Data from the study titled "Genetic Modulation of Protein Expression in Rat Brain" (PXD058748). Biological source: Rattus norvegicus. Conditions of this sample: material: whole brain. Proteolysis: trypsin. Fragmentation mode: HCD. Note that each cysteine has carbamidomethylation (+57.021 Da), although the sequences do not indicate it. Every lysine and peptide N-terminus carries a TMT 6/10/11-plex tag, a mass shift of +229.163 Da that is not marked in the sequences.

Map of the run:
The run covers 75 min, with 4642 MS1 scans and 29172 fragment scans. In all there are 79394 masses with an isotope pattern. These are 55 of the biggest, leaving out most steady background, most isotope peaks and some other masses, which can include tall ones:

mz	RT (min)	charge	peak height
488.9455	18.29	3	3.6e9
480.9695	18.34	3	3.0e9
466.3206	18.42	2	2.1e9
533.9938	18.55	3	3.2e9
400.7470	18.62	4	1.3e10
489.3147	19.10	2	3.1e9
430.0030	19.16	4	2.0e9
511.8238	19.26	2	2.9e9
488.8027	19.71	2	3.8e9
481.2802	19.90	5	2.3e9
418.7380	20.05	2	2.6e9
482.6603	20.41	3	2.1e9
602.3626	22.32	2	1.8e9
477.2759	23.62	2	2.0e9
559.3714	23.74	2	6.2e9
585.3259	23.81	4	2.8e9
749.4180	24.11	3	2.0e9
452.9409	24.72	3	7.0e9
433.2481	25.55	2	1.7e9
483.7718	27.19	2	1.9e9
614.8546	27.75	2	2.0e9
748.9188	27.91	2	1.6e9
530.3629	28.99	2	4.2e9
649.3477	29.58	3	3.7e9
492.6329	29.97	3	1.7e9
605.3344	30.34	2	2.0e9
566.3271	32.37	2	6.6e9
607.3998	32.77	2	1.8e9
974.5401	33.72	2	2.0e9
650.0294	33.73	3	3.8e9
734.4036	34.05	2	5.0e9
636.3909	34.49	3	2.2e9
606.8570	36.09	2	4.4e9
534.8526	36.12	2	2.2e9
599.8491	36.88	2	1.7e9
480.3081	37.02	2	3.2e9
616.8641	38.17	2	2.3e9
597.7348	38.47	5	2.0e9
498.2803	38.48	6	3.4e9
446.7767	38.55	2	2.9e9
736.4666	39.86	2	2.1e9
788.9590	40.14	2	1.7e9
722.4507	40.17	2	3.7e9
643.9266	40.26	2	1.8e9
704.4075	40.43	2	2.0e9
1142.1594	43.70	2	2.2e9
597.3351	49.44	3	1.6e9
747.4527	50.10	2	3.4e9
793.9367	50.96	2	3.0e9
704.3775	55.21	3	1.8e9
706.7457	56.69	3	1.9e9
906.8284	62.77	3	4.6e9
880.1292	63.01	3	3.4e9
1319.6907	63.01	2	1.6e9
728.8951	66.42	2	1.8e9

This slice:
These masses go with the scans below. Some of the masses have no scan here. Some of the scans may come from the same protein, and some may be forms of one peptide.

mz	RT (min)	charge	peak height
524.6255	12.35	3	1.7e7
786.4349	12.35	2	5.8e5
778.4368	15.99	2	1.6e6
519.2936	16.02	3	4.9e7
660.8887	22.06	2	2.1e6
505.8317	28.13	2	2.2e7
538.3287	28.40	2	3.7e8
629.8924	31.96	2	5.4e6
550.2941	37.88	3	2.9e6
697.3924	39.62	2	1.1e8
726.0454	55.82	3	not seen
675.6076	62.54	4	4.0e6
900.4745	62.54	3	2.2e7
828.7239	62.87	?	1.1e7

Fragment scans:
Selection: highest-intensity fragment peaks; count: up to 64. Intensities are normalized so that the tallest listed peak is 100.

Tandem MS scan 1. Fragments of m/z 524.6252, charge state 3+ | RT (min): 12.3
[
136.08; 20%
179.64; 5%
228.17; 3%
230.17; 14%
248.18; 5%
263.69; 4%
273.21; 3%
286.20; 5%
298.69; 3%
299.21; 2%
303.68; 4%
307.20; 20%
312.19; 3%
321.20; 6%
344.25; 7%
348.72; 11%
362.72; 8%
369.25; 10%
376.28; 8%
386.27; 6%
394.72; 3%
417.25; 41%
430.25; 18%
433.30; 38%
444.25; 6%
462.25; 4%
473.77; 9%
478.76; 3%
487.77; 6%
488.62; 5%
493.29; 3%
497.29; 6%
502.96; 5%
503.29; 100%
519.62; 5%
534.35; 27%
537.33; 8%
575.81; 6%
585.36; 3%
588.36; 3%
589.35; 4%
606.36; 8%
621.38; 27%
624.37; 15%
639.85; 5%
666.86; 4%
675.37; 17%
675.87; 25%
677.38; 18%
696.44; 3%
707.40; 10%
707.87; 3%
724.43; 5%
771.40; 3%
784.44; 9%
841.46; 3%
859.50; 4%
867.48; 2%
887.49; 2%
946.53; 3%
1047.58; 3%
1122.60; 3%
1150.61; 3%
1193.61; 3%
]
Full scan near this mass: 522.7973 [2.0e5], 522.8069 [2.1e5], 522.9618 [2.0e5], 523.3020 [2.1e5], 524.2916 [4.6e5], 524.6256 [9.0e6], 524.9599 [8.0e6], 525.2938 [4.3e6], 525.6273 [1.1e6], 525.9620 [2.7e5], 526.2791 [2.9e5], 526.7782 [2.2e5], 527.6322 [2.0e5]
Ions assigned:
376.28 y1 +K
433.30 y2 +G
534.35 y3 +T
621.38 y4 +S
784.44 y5 +Y
386.27 b1 +R
321.20 b4^2 +PAS
394.72 b5^2 +M[Oxidation]
867.48 y6-CH4SO
1122.60 y9-CH4SO
537.33 b3-NH3
624.37 b4-NH3
312.19 b4-H2O^2
724.43 b5-CH4SO
771.40 b5-NH3
887.49 b6-CH4SO
503.29 prec-CH4SO^3
136.08 imm. Y
230.17 tag ion
Likeliest peptide: RPASM[Oxidation]YSTGK
Conf.: firm, 99%
Source protein: Tripartite motif-containing protein 2 (Trim2, D3ZQG6)

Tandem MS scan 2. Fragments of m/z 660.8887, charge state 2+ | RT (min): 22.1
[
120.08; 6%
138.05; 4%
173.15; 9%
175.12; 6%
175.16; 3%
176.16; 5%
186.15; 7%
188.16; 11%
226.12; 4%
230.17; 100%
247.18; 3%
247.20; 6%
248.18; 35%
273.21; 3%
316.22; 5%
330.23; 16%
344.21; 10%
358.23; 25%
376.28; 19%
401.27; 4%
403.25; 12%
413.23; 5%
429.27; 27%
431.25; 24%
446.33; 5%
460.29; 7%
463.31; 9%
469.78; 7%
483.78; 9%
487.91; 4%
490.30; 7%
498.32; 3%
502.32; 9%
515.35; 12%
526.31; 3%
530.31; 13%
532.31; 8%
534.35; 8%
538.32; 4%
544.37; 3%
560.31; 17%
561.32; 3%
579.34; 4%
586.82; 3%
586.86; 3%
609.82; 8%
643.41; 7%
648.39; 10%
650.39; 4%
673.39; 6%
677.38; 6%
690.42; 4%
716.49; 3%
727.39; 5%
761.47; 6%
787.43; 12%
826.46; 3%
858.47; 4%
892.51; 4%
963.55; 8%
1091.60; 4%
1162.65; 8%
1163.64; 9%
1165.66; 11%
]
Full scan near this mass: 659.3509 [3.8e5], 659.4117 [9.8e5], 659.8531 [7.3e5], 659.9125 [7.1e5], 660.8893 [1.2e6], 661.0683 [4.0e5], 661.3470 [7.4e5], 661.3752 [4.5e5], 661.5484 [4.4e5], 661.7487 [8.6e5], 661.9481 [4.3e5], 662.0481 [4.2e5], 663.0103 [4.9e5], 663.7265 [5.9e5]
Ions assigned:
376.28 y1 +K
463.31 y2 +S
534.35 y3 +A
648.39 y4 +N
761.47 y5 +L
892.51 y6 +M
963.55 y7 +A
358.23 b1 +Q
429.27 b2 +A
560.31 b3 +M
673.39 b4 +L
787.43 b5 +N
858.47 b6 +A
330.23 a1
401.27 a2
532.31 a3
230.17 tag ion
Likeliest peptide: QAMLNASK
Conf.: firm, 99%
Source protein: Rho guanine nucleotide exchange factor 4 (Arhgef4, D3ZKB4)

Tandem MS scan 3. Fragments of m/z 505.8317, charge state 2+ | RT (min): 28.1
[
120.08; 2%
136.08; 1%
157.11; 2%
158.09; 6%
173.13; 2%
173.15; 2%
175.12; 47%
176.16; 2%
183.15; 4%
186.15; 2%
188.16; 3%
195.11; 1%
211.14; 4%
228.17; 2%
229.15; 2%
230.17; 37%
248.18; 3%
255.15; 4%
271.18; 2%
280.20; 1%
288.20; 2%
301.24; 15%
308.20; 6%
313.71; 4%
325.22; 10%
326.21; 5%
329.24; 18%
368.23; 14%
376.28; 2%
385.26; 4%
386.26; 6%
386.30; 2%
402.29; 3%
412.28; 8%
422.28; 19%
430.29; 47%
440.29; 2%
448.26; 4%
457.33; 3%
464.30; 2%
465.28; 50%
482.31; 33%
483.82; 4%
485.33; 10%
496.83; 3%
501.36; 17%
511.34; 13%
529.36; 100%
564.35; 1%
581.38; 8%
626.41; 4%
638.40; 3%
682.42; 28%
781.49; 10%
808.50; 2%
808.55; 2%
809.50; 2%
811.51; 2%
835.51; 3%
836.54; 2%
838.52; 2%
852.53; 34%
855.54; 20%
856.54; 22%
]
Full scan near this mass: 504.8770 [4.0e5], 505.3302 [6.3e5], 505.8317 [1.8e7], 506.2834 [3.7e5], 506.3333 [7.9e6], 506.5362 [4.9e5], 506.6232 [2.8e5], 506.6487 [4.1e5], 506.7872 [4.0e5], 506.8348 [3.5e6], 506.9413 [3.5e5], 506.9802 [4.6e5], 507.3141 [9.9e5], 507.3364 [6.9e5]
Ions assigned: no ion series assigned
Likeliest peptide: no confident match

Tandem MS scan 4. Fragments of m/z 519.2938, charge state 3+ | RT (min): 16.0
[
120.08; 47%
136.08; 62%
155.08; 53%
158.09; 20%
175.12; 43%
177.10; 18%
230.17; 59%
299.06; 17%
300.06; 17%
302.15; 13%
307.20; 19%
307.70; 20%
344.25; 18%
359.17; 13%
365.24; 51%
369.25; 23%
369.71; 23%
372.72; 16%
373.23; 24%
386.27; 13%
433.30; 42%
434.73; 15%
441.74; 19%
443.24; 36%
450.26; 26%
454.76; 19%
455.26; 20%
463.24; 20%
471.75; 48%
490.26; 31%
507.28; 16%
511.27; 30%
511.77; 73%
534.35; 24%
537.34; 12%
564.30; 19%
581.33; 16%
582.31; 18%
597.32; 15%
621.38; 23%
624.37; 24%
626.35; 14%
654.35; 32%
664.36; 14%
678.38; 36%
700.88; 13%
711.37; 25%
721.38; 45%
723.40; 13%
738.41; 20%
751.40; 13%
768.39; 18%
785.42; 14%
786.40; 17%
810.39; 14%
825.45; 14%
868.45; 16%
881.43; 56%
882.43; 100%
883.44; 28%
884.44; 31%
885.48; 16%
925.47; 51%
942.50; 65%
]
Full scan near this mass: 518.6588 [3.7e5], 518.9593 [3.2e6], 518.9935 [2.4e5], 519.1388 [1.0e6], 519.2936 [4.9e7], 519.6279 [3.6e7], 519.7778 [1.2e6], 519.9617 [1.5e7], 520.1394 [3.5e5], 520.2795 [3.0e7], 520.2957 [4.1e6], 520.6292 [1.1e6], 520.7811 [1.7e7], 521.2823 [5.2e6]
Against scan 1, this peptide measures about 15.99 Da lighter. Recurring here: that scan's b1, y2, y3 and y4.
Ions assigned:
433.30 y2 +GK
534.35 y3 +T
621.38 y4 +S
386.27 b1 +R
511.77 b7^2
537.34 b3-NH3
624.37 b4-NH3
136.08 imm. Y
230.17 tag ion
Likeliest peptide: RPASMYSTGK
Conf.: good, 90%
Source protein: Tripartite motif-containing protein 2 (Trim2, D3ZQG6)

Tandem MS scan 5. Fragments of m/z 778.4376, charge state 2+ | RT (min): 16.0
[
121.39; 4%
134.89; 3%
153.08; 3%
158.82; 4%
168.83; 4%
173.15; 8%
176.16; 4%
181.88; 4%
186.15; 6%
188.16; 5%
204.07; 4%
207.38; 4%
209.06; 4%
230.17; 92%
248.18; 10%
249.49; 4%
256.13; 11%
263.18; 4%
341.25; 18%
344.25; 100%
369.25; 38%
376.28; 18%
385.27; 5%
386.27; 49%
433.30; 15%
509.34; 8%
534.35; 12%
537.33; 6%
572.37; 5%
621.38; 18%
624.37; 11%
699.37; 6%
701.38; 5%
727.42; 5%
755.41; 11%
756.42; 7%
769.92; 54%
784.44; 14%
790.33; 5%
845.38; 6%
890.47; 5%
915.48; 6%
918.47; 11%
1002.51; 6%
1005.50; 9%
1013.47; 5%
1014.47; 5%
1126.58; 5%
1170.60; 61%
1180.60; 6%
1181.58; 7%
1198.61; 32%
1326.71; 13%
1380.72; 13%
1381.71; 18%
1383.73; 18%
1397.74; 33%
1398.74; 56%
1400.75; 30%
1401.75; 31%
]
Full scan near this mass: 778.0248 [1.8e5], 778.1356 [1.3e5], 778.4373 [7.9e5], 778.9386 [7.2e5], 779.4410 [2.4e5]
The same neutral mass as scan 4, in a different charge state and at about the same time. Recurring here: that scan's b1, y2, y3 and y4.
Ions assigned:
376.28 y1 +K
433.30 y2 +G
534.35 y3 +T
621.38 y4 +S
784.44 y5 +Y
915.48 y6 +M
1002.51 y7 +S
1170.60 y9 +PA
386.27 b1 +R
1180.60 b9
537.33 b3-NH3
624.37 b4-NH3
755.41 b5-NH3
918.47 b6-NH3
1005.50 b7-NH3
769.92 prec-NH3^2
256.13 PAS internal
230.17 tag ion
Likeliest peptide: RPASMYSTGK
Conf.: firm, 99%
Source protein: Tripartite motif-containing protein 2 (Trim2, D3ZQG6)

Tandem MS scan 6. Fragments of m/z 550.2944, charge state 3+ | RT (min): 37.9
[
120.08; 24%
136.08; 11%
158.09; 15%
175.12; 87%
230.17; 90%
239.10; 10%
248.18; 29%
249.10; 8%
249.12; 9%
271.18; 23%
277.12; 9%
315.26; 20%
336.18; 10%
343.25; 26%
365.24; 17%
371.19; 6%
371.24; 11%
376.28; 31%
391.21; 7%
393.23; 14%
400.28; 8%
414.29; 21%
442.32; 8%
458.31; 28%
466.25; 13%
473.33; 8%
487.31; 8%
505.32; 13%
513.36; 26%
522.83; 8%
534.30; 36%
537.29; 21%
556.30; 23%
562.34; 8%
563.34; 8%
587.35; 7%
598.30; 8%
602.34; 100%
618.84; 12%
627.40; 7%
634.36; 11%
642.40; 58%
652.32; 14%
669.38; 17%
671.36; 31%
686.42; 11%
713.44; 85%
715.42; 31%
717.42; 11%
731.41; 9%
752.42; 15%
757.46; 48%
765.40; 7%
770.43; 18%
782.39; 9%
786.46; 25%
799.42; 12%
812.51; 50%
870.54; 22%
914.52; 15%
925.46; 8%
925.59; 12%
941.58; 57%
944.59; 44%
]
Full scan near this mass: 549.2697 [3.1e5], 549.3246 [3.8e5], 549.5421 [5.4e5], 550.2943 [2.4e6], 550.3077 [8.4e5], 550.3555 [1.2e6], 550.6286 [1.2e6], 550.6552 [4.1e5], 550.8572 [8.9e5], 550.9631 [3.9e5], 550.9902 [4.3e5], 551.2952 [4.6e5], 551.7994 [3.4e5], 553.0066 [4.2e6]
Ions assigned:
175.12 y1 +R
598.30 y4 +YLM[Oxidation]
400.28 b2 +GI
487.31 b3 +S
602.34 b4 +D
715.42 b5 +L
786.46 b6 +A
914.52 b7 +Q
158.09 y1-NH3
371.24 y3-CH4SO
534.30 y4-CH4SO
671.36 y5-CH4SO
799.42 y6-CH4SO
136.08 imm. Y
230.17 tag ion
Likeliest peptide: GISDLAQHYLM[Oxidation]R
Conf.: firm, 98%
Source protein: T-complex protein 1 subunit gamma (Cct3, Q6P502)
Probable co-eluting peptide: YYITIIDAPGHR [z=3] - y4 466.25, y5 537.29, b2 556.30, y6 652.32, b3 669.38, y7 765.40, b4 770.43

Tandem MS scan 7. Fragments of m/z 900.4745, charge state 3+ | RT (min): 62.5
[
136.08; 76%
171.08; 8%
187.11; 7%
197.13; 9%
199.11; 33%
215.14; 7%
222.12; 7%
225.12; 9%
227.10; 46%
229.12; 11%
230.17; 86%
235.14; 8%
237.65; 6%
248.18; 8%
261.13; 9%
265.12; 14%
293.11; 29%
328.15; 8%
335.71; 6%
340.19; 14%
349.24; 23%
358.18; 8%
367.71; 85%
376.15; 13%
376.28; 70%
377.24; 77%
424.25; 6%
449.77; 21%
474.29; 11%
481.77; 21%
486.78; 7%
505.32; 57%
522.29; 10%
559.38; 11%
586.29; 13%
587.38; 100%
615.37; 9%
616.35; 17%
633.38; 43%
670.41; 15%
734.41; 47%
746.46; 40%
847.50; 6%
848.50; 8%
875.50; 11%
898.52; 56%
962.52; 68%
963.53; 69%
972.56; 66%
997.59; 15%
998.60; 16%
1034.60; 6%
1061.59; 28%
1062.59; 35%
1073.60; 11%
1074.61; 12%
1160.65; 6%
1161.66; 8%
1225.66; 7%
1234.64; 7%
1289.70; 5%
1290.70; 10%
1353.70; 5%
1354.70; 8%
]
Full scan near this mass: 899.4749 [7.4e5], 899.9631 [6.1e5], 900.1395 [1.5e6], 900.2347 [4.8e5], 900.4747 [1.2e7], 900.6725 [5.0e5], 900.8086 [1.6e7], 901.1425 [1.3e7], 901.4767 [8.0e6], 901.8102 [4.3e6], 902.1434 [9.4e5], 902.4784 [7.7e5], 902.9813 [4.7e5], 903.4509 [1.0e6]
Ions assigned:
376.28 y1 +K
505.32 y2 +E
633.38 y3 +Q
746.46 y4 +L
875.50 y5 +E
972.56 y6 +P
486.78 y6^2
1073.60 y7 +T
377.24 b1 +F
474.29 b2 +P
587.38 b3 +L
734.41 b4 +M[Oxidation]
847.50 b5 +L
962.52 b6 +D
1061.59 b7 +V
1353.70 b9 +YE
615.37 y3-H2O
616.35 y3-NH3
670.41 b4-CH4SO
898.52 b6-CH4SO
997.59 b7-CH4SO
1160.65 b8-CH4SO
1289.70 b9-CH4SO
349.24 a1
559.38 a3
199.11 TP internal
227.10 PE internal
229.12 LD internal
261.13 LM[Oxidation] internal
265.12 YE-CO internal
293.11 YE internal
328.15 TPE internal
340.19 PEL internal
358.18 PLM[Oxidation] internal
376.15 M[Oxidation]LD internal
586.29 PLM[Oxidation]LD internal
136.08 imm. Y
230.17 tag ion
963.53 b6 13C
998.60 b7-CH4SO 13C
1062.59 b7 13C
1074.61 y7 13C
1161.66 b8-CH4SO 13C
1354.70 b9 13C
Likeliest peptide: FPLM[Oxidation]LDVYELCTPELQEK
Conf.: firm, 99%
Source protein: Ubiquitin carboxyl-terminal hydrolase (Usp14, Q5U2N2)

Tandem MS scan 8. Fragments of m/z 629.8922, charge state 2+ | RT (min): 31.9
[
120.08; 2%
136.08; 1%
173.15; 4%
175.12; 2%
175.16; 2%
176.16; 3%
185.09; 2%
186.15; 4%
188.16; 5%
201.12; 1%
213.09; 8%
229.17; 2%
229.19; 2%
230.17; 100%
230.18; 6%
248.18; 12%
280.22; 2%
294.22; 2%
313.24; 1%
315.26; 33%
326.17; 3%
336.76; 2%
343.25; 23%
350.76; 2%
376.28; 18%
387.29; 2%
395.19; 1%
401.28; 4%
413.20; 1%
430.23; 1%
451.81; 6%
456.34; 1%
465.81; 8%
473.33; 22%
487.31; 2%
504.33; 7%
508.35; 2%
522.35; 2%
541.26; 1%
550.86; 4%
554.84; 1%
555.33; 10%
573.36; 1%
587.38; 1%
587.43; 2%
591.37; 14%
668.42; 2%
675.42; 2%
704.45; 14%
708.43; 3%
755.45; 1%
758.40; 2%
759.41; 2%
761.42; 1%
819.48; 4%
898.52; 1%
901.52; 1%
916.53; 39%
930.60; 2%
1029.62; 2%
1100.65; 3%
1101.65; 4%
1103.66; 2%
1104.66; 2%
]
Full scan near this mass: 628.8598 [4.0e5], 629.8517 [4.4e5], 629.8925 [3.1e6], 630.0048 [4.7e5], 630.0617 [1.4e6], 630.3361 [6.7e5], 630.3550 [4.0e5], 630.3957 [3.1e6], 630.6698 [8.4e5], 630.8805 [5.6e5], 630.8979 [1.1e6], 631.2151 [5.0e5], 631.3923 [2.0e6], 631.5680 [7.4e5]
Ions assigned:
376.28 y1 +K
504.33 y2 +Q
591.37 y3 +S
704.45 y4 +I
819.48 y5 +D
916.53 y6 +P
343.25 b1 +I
555.33 b3 +PD
668.42 b4 +I
755.45 b5 +S
487.31 y2-NH3
573.36 y3-H2O
898.52 y6-H2O
315.26 a1
326.17 PDI internal
413.20 PDIS internal
541.26 PDISQ internal
230.17 tag ion
Likeliest peptide: IPDISQK
Conf.: firm, 99%
Source protein: SH3-containing GRB2-like protein 3-interacting protein 1 (Sgip1, P0DJJ3)

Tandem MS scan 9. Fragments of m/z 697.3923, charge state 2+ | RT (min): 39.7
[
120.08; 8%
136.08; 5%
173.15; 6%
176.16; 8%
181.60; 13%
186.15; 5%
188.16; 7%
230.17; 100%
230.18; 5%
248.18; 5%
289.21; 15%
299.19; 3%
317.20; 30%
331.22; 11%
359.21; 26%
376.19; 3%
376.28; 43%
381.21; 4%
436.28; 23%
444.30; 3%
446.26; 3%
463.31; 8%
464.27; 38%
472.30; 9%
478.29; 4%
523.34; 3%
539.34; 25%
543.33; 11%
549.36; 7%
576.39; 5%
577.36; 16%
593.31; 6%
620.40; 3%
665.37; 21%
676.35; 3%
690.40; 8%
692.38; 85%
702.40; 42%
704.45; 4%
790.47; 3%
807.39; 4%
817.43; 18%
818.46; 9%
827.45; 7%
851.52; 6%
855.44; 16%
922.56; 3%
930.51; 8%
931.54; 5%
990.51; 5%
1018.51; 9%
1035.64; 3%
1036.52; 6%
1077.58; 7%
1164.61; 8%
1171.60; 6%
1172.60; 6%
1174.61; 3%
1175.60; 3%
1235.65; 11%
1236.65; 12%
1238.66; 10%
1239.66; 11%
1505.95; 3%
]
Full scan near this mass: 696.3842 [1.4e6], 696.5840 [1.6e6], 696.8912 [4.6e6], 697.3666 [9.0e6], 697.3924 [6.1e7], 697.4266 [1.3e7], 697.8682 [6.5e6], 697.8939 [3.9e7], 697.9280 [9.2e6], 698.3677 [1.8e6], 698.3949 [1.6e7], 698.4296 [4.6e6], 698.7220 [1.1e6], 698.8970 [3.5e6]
Ions assigned: no ion series assigned
Likeliest peptide: unidentified
Seems to contain ions of: ELAFQISK [z=2] - y1 376.28, y2 463.31, b2 472.30, b3 543.33, y3 576.39, b4 690.40, y4 704.45, b5 818.46, y5 851.52, y6 922.56, b6 931.54, y7 1035.64

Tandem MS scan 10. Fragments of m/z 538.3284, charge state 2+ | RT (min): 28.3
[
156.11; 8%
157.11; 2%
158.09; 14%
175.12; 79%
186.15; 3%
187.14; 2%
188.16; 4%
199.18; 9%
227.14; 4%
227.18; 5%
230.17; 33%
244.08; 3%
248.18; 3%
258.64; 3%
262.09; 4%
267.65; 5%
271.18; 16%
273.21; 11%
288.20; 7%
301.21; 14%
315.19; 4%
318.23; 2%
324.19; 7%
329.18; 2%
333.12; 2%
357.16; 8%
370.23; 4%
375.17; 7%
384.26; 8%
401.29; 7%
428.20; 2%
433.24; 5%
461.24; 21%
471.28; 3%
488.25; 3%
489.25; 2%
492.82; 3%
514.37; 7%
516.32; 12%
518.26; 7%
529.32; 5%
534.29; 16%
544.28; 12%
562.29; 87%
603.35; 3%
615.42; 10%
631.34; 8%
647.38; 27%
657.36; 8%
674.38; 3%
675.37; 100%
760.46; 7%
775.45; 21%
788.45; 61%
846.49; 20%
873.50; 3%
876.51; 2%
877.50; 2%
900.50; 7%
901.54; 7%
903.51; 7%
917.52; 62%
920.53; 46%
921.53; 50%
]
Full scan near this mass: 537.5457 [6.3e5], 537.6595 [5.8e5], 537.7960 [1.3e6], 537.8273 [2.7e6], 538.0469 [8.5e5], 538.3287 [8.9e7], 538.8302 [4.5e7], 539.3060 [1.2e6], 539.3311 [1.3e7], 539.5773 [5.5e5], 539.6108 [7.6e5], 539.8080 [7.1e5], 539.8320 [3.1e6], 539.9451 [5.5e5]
Ions assigned:
175.12 y1 +R
288.20 y2 +L
401.29 y3 +L
514.37 y4 +I
615.42 y5 +T
775.45 y6 +C
301.21 b1 +A
461.24 b2 +C
562.29 b3 +T
675.37 b4 +I
788.45 b5 +L
901.54 b6 +L
157.11 y1-H2O
158.09 y1-NH3
271.18 y2-NH3
384.26 y3-NH3
544.28 b3-H2O
657.36 b4-H2O
273.21 a1
433.24 a2
534.29 a3
647.38 a4
760.46 a5
529.32 prec-H2O^2
199.18 IL-CO internal
227.18 IL internal
244.08 CT-H2O internal
262.09 CT internal
357.16 CTI-H2O internal
375.17 CTI internal
488.25 CTIL internal
230.17 tag ion
Likeliest peptide: ACTILLR
Conf.: firm, 99%
Source protein: T-complex protein 1 subunit gamma (Cct3, Q6P502)

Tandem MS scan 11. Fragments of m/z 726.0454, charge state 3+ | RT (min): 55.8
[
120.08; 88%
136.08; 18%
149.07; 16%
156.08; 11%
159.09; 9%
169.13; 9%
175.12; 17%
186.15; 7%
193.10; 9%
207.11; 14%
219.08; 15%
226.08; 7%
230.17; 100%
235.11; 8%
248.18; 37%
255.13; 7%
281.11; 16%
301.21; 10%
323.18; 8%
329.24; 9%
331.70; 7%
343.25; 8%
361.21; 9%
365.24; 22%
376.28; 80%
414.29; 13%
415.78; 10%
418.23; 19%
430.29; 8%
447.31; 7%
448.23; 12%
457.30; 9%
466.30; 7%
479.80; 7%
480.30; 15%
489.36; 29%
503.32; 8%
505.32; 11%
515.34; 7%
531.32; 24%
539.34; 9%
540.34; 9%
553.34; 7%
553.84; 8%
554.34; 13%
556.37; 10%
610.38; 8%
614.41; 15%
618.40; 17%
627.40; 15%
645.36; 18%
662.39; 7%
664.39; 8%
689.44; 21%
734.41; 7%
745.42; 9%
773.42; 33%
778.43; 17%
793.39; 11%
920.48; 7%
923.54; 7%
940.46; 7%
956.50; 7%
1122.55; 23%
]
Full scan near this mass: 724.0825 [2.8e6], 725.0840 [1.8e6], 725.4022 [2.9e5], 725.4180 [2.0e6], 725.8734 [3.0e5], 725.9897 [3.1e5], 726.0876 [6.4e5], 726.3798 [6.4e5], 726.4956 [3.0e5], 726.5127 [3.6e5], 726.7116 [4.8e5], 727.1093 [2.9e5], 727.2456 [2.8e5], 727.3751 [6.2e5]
Ions assigned:
376.28 y1 +K
489.36 y2 +I
618.40 y3 +E
689.44 y4 +A
923.54 y6 +SF
361.21 b1 +M
418.23 b2 +G
531.32 b3 +L
645.36 b4 +N
773.42 b5 +Q
920.48 b6 +F
1122.55 b8 +SD
503.32 a3
745.42 a5
120.08 imm. F
230.17 tag ion
Likeliest peptide: MGLNQFSDMSFAEIK
Conf.: firm, 99%
Source protein: Pro-cathepsin H (Ctsh, P00786)

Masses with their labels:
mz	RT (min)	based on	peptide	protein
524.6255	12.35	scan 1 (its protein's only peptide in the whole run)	RPASM[Oxidation]YSTGK	Trim2 (rests on one peptide)
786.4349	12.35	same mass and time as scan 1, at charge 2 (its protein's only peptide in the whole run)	RPASM[Oxidation]YSTGK	Trim2 (rests on one peptide)
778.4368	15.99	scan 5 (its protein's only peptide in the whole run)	RPASMYSTGK	Trim2 (rests on one peptide)
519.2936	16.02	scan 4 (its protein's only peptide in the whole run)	RPASMYSTGK	Trim2 (rests on one peptide)
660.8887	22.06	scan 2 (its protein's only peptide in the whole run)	QAMLNASK	Arhgef4 (rests on one peptide)
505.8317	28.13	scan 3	unassigned	-
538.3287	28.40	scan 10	ACTILLR	Cct3
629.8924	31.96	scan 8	IPDISQK	Sgip1
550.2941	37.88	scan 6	GISDLAQHYLM[Oxidation]R	Cct3
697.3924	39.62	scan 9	unassigned	-
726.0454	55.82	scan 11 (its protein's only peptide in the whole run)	MGLNQFSDMSFAEIK	Ctsh (rests on one peptide)
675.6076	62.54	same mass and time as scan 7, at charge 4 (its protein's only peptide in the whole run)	FPLM[Oxidation]LDVYELCTPELQEK	Usp14 (rests on one peptide)
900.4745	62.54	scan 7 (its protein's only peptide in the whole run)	FPLM[Oxidation]LDVYELCTPELQEK	Usp14 (rests on one peptide)
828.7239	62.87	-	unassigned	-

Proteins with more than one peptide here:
- Scans 6 and 10: 2 peptides of T-complex protein 1 subunit gamma (Cct3, Q6P502). These scans cover residues 295-306 and 371-377 of its 545 residues.